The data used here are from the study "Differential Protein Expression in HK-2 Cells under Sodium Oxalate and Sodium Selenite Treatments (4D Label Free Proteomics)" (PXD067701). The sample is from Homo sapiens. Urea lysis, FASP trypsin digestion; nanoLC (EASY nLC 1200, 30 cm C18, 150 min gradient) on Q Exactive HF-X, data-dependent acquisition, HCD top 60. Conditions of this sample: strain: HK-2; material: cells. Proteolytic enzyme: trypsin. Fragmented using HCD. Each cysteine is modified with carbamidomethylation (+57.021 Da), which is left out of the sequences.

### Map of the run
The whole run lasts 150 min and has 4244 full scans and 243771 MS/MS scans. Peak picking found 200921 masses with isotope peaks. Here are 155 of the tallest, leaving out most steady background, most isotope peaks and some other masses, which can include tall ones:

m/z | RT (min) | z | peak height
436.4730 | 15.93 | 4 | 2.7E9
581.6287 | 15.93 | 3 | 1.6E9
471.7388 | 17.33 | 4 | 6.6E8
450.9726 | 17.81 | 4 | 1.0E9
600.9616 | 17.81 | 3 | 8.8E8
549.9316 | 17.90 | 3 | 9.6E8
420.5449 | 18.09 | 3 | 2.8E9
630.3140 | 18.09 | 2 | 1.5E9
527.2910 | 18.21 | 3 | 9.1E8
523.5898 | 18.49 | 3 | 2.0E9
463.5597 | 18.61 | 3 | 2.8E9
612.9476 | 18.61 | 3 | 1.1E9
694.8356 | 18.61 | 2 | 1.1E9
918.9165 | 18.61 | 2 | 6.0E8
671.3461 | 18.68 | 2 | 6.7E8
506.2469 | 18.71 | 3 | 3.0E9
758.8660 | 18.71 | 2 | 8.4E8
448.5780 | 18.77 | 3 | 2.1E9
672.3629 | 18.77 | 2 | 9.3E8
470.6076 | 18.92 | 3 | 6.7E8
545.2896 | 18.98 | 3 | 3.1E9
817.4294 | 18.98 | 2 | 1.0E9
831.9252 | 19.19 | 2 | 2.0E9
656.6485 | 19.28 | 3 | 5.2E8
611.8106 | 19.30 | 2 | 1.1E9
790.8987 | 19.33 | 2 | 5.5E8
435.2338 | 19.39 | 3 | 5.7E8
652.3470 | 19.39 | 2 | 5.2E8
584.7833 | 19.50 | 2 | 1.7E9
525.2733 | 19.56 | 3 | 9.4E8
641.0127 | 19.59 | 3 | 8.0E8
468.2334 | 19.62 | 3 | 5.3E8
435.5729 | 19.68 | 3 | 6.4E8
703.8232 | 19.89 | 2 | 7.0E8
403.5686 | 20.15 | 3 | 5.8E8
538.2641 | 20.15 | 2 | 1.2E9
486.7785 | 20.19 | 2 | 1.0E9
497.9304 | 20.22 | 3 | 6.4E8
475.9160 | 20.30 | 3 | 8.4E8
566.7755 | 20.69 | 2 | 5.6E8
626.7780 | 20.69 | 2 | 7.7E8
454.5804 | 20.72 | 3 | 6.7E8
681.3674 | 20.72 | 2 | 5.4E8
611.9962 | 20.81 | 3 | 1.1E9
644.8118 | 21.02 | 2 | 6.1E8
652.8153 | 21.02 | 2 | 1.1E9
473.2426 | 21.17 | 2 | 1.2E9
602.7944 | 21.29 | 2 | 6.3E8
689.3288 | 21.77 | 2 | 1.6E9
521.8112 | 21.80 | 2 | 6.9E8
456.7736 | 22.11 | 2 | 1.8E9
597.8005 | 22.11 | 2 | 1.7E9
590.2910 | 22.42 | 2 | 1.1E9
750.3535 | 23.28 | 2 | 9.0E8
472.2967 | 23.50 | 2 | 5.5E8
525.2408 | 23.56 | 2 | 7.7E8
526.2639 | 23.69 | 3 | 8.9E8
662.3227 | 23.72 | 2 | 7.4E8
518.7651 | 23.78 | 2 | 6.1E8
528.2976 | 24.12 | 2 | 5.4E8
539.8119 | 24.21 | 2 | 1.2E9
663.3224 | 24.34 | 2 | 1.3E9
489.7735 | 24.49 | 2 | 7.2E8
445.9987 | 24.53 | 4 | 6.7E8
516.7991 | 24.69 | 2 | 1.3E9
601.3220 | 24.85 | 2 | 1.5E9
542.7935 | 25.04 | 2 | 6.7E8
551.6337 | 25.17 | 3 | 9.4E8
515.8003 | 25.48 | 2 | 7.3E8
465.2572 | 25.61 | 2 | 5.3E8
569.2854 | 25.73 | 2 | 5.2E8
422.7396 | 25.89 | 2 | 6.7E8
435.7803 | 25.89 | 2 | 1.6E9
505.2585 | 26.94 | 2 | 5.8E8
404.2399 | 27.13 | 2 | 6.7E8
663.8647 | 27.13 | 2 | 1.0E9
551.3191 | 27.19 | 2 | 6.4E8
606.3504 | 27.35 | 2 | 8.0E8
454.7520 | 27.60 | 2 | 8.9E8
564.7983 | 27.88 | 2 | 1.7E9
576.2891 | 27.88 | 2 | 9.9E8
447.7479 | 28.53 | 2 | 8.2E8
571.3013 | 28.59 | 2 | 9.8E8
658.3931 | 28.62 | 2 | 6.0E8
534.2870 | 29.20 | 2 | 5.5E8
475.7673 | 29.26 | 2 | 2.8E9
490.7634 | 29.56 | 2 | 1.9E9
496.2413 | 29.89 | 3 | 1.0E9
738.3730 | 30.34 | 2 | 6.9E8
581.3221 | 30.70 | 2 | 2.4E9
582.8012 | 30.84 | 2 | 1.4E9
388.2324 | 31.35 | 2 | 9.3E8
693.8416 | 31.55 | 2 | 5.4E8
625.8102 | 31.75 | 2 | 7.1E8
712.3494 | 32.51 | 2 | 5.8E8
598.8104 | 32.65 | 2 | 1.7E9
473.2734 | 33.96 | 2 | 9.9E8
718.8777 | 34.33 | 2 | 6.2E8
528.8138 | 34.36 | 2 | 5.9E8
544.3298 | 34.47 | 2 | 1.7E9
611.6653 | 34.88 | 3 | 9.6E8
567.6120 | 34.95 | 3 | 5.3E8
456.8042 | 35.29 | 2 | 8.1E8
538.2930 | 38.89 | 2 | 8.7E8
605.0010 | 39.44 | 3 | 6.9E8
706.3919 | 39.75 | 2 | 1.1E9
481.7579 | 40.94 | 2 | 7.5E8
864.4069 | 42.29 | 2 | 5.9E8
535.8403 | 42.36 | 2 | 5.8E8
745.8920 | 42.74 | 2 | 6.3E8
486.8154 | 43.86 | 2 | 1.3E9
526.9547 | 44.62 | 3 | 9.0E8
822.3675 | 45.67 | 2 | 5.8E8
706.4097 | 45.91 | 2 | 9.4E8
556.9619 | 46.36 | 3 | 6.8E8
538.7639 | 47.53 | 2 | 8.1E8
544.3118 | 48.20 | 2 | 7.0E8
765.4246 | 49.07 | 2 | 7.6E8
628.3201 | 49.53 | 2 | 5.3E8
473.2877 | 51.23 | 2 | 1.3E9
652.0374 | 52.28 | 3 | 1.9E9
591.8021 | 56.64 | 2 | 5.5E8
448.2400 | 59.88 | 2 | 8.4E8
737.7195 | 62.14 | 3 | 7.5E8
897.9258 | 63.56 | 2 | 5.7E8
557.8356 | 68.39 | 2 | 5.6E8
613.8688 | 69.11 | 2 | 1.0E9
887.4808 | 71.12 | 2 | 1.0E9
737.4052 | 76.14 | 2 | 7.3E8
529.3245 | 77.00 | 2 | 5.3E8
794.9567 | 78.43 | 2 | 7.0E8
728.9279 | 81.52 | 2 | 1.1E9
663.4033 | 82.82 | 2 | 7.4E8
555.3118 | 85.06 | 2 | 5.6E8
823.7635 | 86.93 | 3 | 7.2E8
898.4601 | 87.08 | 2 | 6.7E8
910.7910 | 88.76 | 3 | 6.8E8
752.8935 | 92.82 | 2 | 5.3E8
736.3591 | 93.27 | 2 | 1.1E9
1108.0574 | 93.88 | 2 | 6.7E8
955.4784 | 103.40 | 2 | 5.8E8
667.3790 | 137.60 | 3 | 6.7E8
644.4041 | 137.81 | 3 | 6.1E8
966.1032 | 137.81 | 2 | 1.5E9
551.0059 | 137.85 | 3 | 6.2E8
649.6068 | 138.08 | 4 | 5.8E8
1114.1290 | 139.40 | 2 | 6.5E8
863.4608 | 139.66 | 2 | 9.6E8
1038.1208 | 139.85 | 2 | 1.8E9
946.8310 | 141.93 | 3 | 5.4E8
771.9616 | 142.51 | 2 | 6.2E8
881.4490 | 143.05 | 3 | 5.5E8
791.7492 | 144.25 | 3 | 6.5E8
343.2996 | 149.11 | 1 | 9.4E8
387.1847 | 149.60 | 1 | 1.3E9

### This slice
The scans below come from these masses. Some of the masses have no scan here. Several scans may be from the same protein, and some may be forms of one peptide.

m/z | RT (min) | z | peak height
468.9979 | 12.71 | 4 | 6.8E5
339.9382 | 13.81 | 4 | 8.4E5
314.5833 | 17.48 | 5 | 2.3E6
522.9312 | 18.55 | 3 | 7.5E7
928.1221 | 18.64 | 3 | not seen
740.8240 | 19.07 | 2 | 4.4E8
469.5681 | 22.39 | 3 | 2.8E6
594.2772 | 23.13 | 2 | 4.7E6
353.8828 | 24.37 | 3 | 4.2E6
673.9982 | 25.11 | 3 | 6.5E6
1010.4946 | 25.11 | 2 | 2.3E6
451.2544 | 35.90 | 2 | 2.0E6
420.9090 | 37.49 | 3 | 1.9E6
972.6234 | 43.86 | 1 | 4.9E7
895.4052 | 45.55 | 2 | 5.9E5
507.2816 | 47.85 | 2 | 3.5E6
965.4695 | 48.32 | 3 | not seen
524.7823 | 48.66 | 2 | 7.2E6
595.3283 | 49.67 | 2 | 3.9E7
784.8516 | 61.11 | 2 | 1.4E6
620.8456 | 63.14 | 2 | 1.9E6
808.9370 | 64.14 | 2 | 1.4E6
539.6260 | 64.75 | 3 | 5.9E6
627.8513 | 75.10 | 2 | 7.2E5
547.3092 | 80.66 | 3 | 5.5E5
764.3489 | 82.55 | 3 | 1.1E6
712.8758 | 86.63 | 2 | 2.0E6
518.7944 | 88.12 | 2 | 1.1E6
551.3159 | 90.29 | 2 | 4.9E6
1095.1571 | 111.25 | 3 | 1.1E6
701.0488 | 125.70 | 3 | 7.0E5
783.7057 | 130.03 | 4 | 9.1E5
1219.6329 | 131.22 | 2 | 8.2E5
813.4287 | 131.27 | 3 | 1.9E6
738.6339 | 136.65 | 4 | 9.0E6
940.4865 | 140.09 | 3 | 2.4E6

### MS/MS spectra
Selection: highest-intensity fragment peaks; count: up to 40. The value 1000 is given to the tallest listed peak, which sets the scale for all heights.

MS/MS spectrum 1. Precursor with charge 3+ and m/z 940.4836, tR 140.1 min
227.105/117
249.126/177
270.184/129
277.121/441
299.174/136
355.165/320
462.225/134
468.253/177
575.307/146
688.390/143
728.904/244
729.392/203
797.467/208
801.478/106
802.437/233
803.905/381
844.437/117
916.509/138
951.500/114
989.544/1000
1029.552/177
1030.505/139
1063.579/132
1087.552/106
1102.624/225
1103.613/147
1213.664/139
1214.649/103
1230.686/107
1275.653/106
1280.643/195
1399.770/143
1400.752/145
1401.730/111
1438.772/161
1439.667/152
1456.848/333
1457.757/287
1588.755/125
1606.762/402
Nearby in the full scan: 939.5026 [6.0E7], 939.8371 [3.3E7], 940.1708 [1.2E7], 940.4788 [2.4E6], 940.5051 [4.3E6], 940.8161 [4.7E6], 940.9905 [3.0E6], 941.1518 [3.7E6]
Peak labels:
299.174  internal LGQ
355.165  b4-18
462.225  y4
575.307  y5
688.390  y6
801.478  y7
803.905  y15^2
844.437  b8
916.509  y8
1063.579  y9
1280.643  y11
1438.772  b15
1588.755  y15-18
1606.762  y15
ID: GVSENIMLGQLAPAGTGCFDLLLDAEK [90%]

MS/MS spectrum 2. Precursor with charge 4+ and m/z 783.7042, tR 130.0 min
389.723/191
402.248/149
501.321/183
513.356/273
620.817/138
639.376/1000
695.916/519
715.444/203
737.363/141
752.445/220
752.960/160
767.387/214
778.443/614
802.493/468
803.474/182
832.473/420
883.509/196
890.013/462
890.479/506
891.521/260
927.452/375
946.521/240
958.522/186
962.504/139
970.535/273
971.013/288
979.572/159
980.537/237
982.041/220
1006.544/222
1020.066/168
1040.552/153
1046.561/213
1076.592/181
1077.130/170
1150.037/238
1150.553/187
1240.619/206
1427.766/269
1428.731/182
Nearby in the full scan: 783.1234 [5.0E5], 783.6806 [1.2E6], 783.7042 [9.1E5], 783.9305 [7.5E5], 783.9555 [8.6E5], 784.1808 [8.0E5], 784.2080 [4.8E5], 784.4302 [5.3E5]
Peak labels:
389.723  y6^2
778.443  y6
883.509  y15^2
891.521  y7
970.535  y17^2
980.537  b10
1006.544  y8
1020.066  y18^2
1076.592  b11-17
1427.766  y12
ID: PSLLNPTGSILVSSPLKPNPLDLPQLQHR [90%]

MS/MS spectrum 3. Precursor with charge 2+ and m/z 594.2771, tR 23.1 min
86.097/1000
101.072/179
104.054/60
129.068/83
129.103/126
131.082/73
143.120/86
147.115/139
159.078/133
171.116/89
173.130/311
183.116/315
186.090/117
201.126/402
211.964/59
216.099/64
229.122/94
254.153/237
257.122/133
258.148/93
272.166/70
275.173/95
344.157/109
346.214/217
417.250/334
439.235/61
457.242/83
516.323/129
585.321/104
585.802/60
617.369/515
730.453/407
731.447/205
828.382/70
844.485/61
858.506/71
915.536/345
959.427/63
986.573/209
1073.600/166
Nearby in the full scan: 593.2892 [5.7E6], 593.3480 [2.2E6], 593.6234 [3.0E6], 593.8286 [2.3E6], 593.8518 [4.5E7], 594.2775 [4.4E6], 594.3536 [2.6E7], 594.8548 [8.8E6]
Peak labels: no ion series assigned
ID: none found

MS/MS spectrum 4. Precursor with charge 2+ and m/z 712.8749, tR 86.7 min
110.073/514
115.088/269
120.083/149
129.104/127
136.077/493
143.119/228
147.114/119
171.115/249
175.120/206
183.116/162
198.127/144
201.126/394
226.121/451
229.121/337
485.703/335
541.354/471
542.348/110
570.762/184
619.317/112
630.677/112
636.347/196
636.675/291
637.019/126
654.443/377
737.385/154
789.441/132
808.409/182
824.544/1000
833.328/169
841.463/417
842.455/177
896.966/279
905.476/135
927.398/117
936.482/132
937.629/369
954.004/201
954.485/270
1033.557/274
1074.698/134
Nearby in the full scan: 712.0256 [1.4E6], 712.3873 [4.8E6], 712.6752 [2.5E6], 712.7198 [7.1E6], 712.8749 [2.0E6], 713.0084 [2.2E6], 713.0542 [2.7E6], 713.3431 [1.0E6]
Peak labels:
120.083  immonium F
129.104  y1-18
136.077  immonium Y
147.114  y1
201.126  a2
229.121  b2
619.317  y6
789.441  y8
905.476  b8
936.482  y9
1033.557  y10
ID: EVYPFGIVGMANK [99%]

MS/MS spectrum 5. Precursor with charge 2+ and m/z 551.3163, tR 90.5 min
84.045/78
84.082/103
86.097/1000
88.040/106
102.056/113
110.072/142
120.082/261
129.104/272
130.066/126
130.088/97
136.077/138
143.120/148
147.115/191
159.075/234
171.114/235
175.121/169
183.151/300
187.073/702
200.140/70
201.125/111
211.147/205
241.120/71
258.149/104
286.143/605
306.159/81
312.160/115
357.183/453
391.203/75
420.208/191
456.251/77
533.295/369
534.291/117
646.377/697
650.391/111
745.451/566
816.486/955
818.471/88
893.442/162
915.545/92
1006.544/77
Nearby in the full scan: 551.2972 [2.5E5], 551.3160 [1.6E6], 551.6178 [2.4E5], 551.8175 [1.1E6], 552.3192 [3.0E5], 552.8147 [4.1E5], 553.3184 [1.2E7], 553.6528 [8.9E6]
Peak labels:
86.097  immonium L/I
88.040  a1
143.120  internal AV-28
159.075  a2
171.114  internal AV
175.121  y1
187.073  b2
258.149  a3
286.143  b3
306.159  y2
357.183  b4
420.208  y3
456.251  b5
533.295  y4
646.377  y5
745.451  y6
816.486  y7
915.545  y8
ID: DAVAVLLNMR [99%]

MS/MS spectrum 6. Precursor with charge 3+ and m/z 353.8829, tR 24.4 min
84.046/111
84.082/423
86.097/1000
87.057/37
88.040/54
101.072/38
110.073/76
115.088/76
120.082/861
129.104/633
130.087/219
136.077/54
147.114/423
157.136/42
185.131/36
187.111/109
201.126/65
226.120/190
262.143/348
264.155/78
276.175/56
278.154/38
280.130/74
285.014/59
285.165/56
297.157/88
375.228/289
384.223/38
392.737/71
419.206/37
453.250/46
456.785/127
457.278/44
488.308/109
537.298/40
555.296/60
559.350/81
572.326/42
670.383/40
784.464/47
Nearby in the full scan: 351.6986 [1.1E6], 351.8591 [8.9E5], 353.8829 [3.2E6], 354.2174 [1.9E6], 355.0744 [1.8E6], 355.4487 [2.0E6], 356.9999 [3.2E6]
Peak labels:
84.046  immonium Q-17
84.082  immonium K-17
86.097  immonium L/I
88.040  immonium D
101.072  immonium Q
120.082  immonium F
129.104  y1-18
130.087  y1-17
147.114  y1
157.136  internal AL-28
185.131  internal AL
226.120  internal PQ
262.143  y2
276.175  b2
278.154  b5-17^2
297.157  internal PQA
375.228  y3
384.223  y7-17^2
392.737  y7^2
456.785  y8^2
555.296  b5-17
559.350  y5
572.326  b5
670.383  y6-17
784.464  y7
ID: FKPQALLDK [99%]

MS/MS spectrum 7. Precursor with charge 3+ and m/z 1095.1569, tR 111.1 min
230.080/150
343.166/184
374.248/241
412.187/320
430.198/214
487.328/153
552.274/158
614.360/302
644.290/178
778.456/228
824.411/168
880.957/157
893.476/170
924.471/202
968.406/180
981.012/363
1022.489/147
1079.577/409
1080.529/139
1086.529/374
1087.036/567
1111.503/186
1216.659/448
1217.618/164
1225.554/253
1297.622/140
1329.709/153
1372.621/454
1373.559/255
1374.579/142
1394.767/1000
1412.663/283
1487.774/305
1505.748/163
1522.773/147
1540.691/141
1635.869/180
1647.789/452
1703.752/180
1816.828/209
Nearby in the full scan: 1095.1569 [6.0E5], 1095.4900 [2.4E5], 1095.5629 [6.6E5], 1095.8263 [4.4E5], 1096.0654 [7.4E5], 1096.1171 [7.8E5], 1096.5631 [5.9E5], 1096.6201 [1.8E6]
Peak labels:
552.274  y4
644.290  b6
968.406  y7
ID: ELDQGTPQYM[+15.9949]ENMEQVFEQCQQFEEK selected as M+2 [20%]; or ELDQGTPQYMENM[+15.9949]EQVFEQCQQFEEK selected as M+2 [15%]; or M[+15.9949]EVAEPSSPTEEEEEEEEHSAEPRPRTR [15%]; or ELDQGTPQYM[+15.9949]ENMEQVFEQ[+0.9840]CQQFEEK selected as M+1 [10%]

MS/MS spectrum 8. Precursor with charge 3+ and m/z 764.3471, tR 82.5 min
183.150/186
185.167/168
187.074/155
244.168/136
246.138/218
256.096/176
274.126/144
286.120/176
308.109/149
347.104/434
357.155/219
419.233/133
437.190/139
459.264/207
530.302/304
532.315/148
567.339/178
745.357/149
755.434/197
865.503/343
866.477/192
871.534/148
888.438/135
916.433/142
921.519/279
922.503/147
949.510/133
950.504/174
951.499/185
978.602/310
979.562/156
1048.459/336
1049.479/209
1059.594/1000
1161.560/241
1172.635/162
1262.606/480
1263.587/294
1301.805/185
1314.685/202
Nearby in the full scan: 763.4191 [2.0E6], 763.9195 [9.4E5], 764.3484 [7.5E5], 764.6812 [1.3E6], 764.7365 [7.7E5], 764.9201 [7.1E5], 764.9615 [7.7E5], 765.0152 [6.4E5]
Peak labels:
187.074  b2
244.168  y2
347.104  b3
888.438  y8
916.433  y15^2
1048.459  y9
1161.560  y10
1262.606  y11
ID: GECLYCFVTLCDGHTFSPK [90%]

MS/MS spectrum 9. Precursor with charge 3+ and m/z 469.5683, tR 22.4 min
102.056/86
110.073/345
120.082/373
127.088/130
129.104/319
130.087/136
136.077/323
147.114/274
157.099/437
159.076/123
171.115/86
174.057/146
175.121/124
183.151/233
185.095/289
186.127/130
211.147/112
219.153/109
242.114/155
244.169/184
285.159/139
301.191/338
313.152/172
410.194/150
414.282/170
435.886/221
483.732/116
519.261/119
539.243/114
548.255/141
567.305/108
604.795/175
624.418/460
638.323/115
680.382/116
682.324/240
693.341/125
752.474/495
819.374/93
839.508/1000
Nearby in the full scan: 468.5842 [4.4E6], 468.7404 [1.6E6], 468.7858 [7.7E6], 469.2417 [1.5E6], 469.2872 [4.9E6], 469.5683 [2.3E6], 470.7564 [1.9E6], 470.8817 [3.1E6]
Peak labels:
102.056  immonium E
110.073  immonium H
120.082  immonium F
136.077  immonium Y
171.115  a2
175.121  y1
410.194  y6^2
435.886  y10^3
483.732  y7^2
519.261  y4
539.243  y8-18^2
548.255  y8^2
604.795  y9^2
682.324  y5
819.374  y6
ID: TPIEFHYENTR [99%]

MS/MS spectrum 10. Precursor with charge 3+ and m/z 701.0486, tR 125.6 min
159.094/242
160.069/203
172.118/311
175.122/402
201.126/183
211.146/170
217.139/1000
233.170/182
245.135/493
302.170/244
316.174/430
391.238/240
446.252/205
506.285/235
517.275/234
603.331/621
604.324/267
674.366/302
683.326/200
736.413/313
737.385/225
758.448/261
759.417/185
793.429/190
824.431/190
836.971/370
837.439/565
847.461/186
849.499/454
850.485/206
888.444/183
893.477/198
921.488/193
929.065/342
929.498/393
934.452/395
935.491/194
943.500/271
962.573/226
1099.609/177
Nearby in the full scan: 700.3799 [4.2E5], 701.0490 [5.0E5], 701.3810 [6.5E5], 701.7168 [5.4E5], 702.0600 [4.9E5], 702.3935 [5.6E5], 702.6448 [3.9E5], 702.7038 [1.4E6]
Peak labels:
175.122  y1
217.139  a2
245.135  b2
316.174  b3
674.366  b12-18^2
736.413  y6
793.429  y13^2
849.499  y7
893.477  y15^2
962.573  y8
ID: MLALSLEDEHLLYGDIIR [90%]

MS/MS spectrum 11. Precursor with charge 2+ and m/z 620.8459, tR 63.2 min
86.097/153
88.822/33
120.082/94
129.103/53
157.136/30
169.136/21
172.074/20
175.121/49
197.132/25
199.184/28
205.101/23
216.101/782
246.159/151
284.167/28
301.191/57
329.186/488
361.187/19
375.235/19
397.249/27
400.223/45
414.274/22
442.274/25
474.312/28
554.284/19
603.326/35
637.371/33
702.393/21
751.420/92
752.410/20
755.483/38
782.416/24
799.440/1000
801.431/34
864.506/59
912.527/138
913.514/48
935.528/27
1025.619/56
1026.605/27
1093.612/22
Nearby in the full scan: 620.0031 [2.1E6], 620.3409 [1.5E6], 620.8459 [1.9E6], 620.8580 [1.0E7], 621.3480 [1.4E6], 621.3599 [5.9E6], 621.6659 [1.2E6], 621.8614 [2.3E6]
Peak labels:
86.097  immonium L/I
120.082  immonium F
175.121  y1
205.101  b2
375.235  y3
474.312  y4
637.371  y5
751.420  y6
864.506  y7
935.528  y8
1093.612  y10
ID: FGTALNYVSLR [90%]

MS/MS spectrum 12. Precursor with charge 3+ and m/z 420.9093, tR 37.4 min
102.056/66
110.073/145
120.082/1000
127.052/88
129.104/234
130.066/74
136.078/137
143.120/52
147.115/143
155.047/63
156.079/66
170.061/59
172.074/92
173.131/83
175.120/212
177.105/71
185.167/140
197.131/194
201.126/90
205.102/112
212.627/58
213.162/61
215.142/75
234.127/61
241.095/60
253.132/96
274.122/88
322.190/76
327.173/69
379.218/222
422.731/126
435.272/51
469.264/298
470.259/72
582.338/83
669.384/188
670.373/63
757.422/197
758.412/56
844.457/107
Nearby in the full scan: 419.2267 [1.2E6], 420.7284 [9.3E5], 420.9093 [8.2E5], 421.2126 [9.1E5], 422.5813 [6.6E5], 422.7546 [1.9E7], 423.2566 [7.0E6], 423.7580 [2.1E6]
Peak labels:
102.056  immonium E
120.082  immonium F
175.120  y1
177.105  a2
205.102  b2
379.218  y6^2
422.731  y7^2
757.422  y6
844.457  y7
ID: FGVLSPDELKR [65%]

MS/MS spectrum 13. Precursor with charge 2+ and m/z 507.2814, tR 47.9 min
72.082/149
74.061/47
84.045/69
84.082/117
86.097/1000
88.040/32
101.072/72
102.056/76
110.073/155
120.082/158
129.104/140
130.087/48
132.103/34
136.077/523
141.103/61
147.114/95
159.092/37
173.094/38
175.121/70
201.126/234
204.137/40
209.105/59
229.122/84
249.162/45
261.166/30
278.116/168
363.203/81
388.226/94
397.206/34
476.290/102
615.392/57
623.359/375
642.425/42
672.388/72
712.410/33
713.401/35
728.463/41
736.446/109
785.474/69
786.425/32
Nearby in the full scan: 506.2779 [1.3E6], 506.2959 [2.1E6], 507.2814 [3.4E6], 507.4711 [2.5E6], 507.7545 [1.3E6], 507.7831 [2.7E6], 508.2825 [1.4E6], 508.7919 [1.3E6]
Peak labels:
74.061  immonium T
86.097  immonium L/I
120.082  immonium F
136.077  immonium Y
175.121  y1
201.126  internal LS
278.116  b3
363.203  y3
476.290  y4
623.359  y5
736.446  y6
ID: GGYIFLSTR [99%]

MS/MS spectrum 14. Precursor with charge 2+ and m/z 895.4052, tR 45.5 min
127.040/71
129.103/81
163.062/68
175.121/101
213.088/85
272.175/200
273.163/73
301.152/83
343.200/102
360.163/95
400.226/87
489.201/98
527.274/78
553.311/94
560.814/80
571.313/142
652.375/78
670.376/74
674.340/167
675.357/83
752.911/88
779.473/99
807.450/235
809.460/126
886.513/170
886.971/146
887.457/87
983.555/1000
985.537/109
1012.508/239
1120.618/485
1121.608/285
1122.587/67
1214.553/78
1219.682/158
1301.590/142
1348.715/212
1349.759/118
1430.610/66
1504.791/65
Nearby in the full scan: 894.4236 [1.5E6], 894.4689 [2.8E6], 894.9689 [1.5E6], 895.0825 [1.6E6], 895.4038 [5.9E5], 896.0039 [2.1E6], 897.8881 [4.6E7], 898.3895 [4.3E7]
Peak labels:
129.103  y1-18
213.088  b2
489.201  b4
1012.508  y10
1214.553  y12
1301.590  y13
1430.610  y14
ID: DPFESSDPFSSSSVSSK [90%]

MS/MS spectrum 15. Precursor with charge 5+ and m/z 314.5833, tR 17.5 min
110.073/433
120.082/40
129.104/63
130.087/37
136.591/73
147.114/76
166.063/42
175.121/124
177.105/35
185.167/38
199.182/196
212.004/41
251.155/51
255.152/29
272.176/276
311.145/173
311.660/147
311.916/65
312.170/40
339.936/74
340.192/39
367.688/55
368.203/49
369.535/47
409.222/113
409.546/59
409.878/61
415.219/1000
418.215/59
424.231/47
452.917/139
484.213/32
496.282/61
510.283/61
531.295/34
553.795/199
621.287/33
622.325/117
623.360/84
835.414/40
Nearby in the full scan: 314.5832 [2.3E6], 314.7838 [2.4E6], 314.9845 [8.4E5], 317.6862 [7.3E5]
Peak labels:
110.073  immonium H
136.591  y2^2
175.121  y1
185.167  a2
251.155  internal IH
255.152  y2-17
272.176  y2
369.535  y9^3
409.222  y7-18^2
415.219  y10^3
452.917  y11^3
496.282  y8^2
510.283  y4
553.795  y9^2
622.325  y10^2
623.360  y5
ID: VIIHDRPDITHPR [99%]

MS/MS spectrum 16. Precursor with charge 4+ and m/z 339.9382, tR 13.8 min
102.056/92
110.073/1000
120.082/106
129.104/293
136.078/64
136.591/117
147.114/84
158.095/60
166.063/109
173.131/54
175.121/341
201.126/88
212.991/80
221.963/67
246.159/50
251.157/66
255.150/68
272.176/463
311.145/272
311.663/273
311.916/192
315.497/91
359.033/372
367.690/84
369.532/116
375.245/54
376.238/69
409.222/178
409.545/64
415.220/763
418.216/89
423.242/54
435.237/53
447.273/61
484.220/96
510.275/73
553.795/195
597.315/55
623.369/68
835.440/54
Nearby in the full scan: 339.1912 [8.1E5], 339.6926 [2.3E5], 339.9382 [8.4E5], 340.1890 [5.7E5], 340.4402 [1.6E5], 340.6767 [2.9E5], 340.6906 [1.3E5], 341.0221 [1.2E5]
Compared with scan 15, the neutral mass is about 212.16 Da lighter. Recurring here: scan 15's y1, y2, y2^2, y5, y9^2, y9^3 and y10^3.
Peak labels:
110.073  immonium H
136.591  y2^2
158.095  y1-17
175.121  y1
251.157  b2
255.150  y2-17
272.176  y2
367.690  b6^2
369.532  y9^3
409.222  y7-18^2
415.220  y10^3
484.220  internal DRPD
553.795  y9^2
623.369  y5
ID: IHDRPDITHPR [99%]

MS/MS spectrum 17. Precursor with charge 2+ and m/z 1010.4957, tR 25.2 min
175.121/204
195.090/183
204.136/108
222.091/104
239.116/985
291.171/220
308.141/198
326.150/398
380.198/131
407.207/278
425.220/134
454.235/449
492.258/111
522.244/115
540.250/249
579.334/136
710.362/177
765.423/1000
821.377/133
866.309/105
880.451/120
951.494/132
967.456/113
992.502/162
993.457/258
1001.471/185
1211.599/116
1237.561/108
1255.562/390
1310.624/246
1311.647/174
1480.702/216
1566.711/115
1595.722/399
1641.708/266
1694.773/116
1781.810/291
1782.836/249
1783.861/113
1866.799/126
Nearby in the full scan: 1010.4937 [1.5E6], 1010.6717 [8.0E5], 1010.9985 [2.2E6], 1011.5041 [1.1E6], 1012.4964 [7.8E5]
Peak labels:
204.136  y2
239.116  b2
291.171  y3
308.141  b3-18
326.150  b3
407.207  b4-18
425.220  b4
454.235  y4
522.244  b5-18
540.250  b5
710.362  b7
765.423  y7
880.451  y8
951.494  y9
1001.471  p-18^2
1237.561  b12-18
1255.562  b12
1310.624  y12
ID: THSVN[+0.9840]GITEEADPTIYSGK [99%]

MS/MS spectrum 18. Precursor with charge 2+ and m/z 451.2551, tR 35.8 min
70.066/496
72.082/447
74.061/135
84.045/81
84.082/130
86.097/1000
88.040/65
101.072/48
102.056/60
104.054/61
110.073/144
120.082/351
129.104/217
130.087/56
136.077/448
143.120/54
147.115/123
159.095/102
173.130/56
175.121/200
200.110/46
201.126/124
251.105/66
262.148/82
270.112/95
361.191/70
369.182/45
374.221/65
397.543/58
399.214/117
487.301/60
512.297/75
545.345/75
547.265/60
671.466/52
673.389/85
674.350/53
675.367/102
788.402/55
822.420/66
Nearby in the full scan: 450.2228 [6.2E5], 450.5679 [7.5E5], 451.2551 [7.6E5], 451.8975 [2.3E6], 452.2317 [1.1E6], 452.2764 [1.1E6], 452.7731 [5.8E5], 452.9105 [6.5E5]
Peak labels:
84.045  immonium Q-17
86.097  immonium L/I
88.040  immonium D
101.072  immonium Q
159.095  immonium W
175.121  y1
201.126  a2
374.221  y3
487.301  y4
673.389  y5
788.402  y6
ID: IDWLAQR [85%]

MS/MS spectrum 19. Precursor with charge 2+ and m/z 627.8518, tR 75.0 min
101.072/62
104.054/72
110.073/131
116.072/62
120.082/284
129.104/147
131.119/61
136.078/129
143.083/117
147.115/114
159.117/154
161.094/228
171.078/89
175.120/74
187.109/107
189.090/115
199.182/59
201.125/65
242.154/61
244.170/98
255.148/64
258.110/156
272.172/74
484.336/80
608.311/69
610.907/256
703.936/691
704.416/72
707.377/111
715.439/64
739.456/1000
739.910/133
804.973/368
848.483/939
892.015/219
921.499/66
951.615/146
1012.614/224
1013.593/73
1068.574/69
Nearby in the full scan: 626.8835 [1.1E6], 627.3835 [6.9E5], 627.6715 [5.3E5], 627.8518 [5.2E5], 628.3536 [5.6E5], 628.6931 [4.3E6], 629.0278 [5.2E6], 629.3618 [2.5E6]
Peak labels:
101.072  immonium Q
104.054  immonium M
120.082  immonium F
129.104  y1-18
147.115  y1
187.109  b2
608.311  y5
707.377  y6
921.499  y8
1068.574  y9
ID: SVFTLVMTQTK [80%]

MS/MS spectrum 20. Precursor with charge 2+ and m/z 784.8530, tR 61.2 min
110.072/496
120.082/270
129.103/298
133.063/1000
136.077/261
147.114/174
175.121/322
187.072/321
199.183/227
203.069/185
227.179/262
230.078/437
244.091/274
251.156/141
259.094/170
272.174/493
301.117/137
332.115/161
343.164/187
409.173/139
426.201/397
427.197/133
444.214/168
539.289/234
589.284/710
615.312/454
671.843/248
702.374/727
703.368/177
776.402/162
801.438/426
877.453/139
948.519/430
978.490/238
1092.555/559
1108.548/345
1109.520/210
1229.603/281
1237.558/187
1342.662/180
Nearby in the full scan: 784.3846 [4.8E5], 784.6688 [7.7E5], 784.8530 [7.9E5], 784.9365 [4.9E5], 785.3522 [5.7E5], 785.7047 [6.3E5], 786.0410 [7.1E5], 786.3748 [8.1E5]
Peak labels:
120.082  immonium F
175.121  y1
203.069  b2
272.174  y2
332.115  b3
589.284  y5
702.374  y6
801.438  y7
948.519  y8
1108.548  y9
ID: SDEECFVLGMEPR [99%]

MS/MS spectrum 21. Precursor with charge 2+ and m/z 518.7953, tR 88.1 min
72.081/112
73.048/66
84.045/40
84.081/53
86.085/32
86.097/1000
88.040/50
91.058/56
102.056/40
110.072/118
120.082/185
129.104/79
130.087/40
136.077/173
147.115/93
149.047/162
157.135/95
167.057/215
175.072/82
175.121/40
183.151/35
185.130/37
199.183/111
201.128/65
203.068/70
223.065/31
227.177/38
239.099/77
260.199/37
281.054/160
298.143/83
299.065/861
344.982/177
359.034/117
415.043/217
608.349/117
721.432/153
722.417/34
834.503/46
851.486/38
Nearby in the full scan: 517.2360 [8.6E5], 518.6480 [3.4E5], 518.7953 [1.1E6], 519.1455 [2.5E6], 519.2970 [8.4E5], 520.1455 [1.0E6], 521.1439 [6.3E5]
Peak labels:
84.081  immonium K-17
86.097  immonium L/I
88.040  a1
120.082  immonium F
129.104  y1-18
130.087  y1-17
147.115  y1
175.072  a2
203.068  b2
260.199  y2
298.143  b3-18
608.349  y5
721.432  y6
834.503  y7
ID: DSLINSFLK [99%]

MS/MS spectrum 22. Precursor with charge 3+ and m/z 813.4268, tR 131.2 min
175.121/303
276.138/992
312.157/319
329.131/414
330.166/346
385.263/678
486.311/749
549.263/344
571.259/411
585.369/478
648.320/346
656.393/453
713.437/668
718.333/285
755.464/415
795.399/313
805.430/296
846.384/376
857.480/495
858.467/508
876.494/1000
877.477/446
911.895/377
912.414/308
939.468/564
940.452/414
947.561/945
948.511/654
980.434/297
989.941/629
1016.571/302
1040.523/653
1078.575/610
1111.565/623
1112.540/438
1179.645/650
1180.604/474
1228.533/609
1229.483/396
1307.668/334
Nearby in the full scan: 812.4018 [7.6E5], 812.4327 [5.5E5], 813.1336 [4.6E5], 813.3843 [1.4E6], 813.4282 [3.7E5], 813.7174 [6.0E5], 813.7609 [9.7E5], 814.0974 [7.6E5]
Peak labels:
175.121  y1
276.138  b2
385.263  y3
486.311  y4
549.263  b4
648.320  b5
713.437  y6
858.467  y7-18
876.494  y7
1078.575  y9
1179.645  y10
1307.668  y11
ID: FQLCVLGQNAQTMAYNITPLR [90%]

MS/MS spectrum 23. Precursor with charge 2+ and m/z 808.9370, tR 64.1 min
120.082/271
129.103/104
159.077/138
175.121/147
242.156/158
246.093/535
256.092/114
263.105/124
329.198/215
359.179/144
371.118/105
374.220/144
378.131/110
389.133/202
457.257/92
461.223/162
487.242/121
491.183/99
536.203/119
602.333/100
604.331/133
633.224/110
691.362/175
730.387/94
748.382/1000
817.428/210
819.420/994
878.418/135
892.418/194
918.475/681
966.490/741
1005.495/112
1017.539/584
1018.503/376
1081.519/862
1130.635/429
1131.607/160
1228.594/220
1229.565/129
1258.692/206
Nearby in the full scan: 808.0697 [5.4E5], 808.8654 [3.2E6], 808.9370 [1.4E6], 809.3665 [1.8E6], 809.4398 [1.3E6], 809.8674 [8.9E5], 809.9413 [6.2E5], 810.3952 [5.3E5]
Peak labels:
175.121  y1
246.093  b2
359.179  b3
374.220  y3
487.242  b4
602.333  y5
730.387  y6
817.428  y7
918.475  y8
1017.539  y9
1130.635  y10
1258.692  y11
ID: MNIQLVTSQIDAQR [99%]

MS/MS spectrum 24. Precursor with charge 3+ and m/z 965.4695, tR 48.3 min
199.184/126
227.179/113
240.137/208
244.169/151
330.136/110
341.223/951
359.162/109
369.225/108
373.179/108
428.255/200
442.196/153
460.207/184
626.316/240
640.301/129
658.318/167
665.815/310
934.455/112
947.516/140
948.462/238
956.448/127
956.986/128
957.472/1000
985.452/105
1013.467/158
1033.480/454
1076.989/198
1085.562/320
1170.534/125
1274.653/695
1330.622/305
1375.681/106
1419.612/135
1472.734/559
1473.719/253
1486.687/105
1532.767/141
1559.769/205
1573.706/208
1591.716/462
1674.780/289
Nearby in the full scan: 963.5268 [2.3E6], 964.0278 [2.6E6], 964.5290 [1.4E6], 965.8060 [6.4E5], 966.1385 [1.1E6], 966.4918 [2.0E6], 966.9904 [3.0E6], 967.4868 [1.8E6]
Peak labels:
199.184  a2
227.179  b2
359.162  y6-17^2
665.815  y12-18^2
1033.480  y19^2
1076.989  y20^2
1330.622  y12-18
ID: LIEEAWSPPAEGEHSLEGEVHYSAEK [60%]

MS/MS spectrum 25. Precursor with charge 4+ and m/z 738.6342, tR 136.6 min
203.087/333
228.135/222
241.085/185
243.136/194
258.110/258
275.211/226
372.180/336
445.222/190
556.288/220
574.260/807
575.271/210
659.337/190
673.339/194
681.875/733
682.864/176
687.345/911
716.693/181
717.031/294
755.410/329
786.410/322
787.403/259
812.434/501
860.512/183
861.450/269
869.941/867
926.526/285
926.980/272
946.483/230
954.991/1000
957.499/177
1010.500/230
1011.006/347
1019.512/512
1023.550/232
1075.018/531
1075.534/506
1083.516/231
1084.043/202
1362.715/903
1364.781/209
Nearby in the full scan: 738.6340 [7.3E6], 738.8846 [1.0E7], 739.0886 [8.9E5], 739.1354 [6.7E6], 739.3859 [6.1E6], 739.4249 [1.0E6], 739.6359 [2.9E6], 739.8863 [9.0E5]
Peak labels:
241.085  b2-17
258.110  b2
687.345  y6
786.410  y7
1010.500  b18-17^2
1011.006  b18-17^2+i
1075.018  b19-17^2
1083.516  b19^2
ID: QEGWQLAASRFQGTLYLSEVETPNAR [60%]

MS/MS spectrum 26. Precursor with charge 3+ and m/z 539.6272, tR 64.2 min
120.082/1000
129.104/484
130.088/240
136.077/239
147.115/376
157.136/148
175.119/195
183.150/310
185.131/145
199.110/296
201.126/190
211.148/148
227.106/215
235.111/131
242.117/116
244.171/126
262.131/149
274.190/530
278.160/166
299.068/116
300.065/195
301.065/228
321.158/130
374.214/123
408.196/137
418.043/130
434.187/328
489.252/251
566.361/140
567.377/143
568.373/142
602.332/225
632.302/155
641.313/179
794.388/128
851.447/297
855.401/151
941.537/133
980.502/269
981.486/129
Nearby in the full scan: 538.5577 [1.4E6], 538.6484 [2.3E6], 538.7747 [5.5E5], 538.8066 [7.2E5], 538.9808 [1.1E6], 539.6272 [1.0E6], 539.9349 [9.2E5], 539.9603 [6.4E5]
Peak labels:
175.119  y1
374.214  y3
602.332  y5
ID: MNIQLVTSQIDAQR [35%]

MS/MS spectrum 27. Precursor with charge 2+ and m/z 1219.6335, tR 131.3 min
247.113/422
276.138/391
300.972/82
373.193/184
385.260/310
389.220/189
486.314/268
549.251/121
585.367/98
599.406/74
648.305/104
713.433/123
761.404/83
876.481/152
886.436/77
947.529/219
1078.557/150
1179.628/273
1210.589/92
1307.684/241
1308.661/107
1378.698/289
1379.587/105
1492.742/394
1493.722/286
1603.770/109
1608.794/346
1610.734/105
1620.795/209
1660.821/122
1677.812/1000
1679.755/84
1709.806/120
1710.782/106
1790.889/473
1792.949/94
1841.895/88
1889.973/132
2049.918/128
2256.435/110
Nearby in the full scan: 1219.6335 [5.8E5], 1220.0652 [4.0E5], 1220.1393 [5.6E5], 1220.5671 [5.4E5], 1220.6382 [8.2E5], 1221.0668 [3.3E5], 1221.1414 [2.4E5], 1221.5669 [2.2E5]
The same neutral mass as scan 22, in a different charge state and at about the same time. The peaks in common include that scan's b4, b5, y3, y6, y7, y9, y10 and y11.
Peak labels:
276.138  b2
385.260  y3
389.220  b3
549.251  b4
648.305  b5
713.433  y6
761.404  b6
876.481  y7
947.529  y8
1078.557  y9
1179.628  y10
1210.589  p-18^2
1307.684  y11
1378.698  y12
1492.742  y13
1603.770  y14-17
1620.795  y14
1660.821  y15-17
1677.812  y15
1790.889  y16
1889.973  y17
ID: FQLCVLGQNAQTMAYNITPLR [99%]

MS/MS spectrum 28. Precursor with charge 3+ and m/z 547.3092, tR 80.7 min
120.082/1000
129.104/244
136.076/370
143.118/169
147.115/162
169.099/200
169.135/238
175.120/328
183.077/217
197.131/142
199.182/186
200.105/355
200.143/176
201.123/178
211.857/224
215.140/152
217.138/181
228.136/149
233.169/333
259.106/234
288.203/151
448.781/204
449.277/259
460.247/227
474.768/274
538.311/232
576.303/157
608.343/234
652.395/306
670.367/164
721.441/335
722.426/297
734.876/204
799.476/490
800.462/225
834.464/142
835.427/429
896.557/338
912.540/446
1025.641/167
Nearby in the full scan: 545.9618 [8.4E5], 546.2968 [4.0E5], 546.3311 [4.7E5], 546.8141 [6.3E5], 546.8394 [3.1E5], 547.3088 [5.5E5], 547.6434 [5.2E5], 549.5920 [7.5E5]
Peak labels:
120.082  immonium F
175.120  y1
183.077  b2-17
200.105  b2
288.203  y2
652.395  y5
799.476  y6
912.540  y7
1025.641  y8
ID: AQENATLLFNIHLR [90%]

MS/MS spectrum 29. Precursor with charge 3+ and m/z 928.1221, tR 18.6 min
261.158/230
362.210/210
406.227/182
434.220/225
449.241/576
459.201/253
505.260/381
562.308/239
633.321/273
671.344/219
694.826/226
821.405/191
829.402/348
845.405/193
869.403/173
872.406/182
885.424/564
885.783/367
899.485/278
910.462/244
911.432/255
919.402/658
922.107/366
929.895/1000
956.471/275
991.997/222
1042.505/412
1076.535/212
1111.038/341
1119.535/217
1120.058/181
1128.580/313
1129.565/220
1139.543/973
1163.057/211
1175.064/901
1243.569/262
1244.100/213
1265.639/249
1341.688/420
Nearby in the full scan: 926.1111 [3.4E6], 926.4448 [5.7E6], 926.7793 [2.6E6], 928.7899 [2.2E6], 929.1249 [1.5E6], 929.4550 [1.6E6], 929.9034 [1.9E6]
Peak labels:
434.220  b5
505.260  b6
845.405  b17^2
872.406  b18-17^2
885.424  y25^3
922.107  p-18^3
956.471  y17^2
991.997  y18^2
1042.505  y19^2
1111.038  y20^2
1139.543  y21^2
1175.064  y22^2
ID: AGPAHAGHTAPMRPSYSAQEGLAGYQ[+0.9840]R [50%]; or AGPAHAGHTAPMRPSYSAQ[+0.9840]EGLAGYQR [30%]
Localization is not certain.

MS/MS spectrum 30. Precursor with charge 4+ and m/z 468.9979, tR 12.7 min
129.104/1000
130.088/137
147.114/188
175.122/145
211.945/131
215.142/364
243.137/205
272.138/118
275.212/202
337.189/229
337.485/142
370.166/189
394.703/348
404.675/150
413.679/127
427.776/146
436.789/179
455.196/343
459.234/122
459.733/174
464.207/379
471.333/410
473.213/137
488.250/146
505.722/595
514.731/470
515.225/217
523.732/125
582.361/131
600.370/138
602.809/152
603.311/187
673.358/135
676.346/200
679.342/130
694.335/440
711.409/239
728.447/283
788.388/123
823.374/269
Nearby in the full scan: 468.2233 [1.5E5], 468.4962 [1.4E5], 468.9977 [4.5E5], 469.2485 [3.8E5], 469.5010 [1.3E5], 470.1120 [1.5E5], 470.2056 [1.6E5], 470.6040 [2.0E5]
Peak labels: no ion series assigned
ID: unassigned

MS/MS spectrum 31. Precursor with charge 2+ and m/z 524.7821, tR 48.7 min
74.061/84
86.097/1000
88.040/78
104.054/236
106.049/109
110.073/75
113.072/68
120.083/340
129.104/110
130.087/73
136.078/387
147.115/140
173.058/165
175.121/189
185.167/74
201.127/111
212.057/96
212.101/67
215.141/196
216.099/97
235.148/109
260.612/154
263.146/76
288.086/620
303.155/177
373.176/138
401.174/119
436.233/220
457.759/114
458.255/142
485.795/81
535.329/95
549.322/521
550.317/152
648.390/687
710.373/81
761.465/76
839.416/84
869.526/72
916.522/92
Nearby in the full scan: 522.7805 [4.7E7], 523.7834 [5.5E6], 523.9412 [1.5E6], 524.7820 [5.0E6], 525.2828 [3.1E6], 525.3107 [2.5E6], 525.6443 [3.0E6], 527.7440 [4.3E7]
Peak labels:
86.097  immonium L/I
88.040  a1
120.083  immonium F
173.058  b2
175.121  y1
288.086  b3
373.176  a4
401.174  b4
436.233  y3
458.255  y8-18^2
549.322  y4
648.390  y5
ID: DGDIVIFNR [99%]

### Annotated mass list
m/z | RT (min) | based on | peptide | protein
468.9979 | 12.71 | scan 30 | unknown | -
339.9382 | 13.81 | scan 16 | IHDRPDITHPR | SLTM
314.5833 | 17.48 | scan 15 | VIIHDRPDITHPR | SLTM
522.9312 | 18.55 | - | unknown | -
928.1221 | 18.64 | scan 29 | AGPAHAGHTAPMRPSYSAQEGLAGYQ[+0.9840]R (only a guess) | TNS1, if the peptide is right
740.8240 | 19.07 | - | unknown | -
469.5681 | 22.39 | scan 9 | TPIEFHYENTR | NXF1
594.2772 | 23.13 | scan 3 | unknown | -
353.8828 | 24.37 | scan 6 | FKPQALLDK | FERMT2
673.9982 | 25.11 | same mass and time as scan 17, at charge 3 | THSVN[+0.9840]GITEEADPTIYSGK | CSDE1
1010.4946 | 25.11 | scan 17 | THSVN[+0.9840]GITEEADPTIYSGK | CSDE1
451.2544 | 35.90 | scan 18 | IDWLAQR | LSS
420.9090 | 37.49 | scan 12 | FGVLSPDELKR (uncertain) | POLR2A, if the peptide is right
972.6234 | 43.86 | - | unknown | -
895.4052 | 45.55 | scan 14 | DPFESSDPFSSSSVSSK | EPS15L1
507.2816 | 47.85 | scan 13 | GGYIFLSTR | FERMT2 (or a close relative)
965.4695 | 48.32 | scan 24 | LIEEAWSPPAEGEHSLEGEVHYSAEK (uncertain) | NAA25, if the peptide is right
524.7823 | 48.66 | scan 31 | DGDIVIFNR | POLR2A
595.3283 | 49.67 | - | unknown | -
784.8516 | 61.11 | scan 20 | SDEECFVLGMEPR | POLR2A
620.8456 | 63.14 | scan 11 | FGTALNYVSLR | LSS
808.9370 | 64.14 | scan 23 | MNIQLVTSQIDAQR | ALYREF
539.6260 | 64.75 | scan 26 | MNIQLVTSQIDAQR (only a guess) | ALYREF, if the peptide is right
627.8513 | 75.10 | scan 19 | SVFTLVMTQTK (uncertain) | KIF14, if the peptide is right
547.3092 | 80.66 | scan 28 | AQENATLLFNIHLR | POLR2A
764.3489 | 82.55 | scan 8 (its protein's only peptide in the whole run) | GECLYCFVTLCDGHTFSPK | ACSS2 (rests on one peptide)
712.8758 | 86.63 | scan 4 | EVYPFGIVGMANK | CSDE1
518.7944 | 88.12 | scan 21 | DSLINSFLK | KIF14
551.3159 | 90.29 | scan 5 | DAVAVLLNMR | LSS
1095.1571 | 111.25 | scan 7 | ELDQGTPQYM[+15.9949]ENMEQVFEQCQQFEEK selected as M+2 (only a guess) | PACSIN2, if the peptide is right
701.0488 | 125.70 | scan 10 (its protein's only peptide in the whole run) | MLALSLEDEHLLYGDIIR | B3GALNT1 (rests on one peptide)
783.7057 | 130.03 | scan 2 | PSLLNPTGSILVSSPLKPNPLDLPQLQHR | NCOR1
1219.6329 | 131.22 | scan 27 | FQLCVLGQNAQTMAYNITPLR | CSDE1
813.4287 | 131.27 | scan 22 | FQLCVLGQNAQTMAYNITPLR | CSDE1
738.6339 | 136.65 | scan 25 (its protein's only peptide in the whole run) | QEGWQLAASRFQGTLYLSEVETPNAR (uncertain) | DXO, if the peptide is right (rests on one peptide)
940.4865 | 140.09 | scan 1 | GVSENIMLGQLAPAGTGCFDLLLDAEK | POLR2A

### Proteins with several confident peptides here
- Scans 1, 20, 28 and 31: 4 peptides of DNA-directed RNA polymerase II subunit RPB1 (POLR2A, P24928). These scans cover residues 229-241, 452-460, 1033-1046 and 1453-1479 of its 1970 residues. Scan 12 may belong here too.
- Scans 4, 17, 22 and 27: 3 peptides of Cold shock domain-containing protein E1 (CSDE1, O75534). These scans cover residues 582-600, 630-642 and 654-674 of its 798 residues.
- Scans 5, 11 and 18: 3 peptides of Lanosterol synthase (LSS, P48449). These scans cover residues 152-162, 271-277 and 485-494 of its 732 residues.
- Scans 6 and 13: 2 peptides of Fermitin family homolog 2 (FERMT2, Q96AC1). These scans cover residues 237-245 and 651-659 of its 680 residues. 1 of the peptides could also come from a close relative.
- Scans 15 and 16: 2 peptides of SAFB-like transcription modulator (SLTM, Q9NWH9). These scans cover residues 856-868 of its 1034 residues.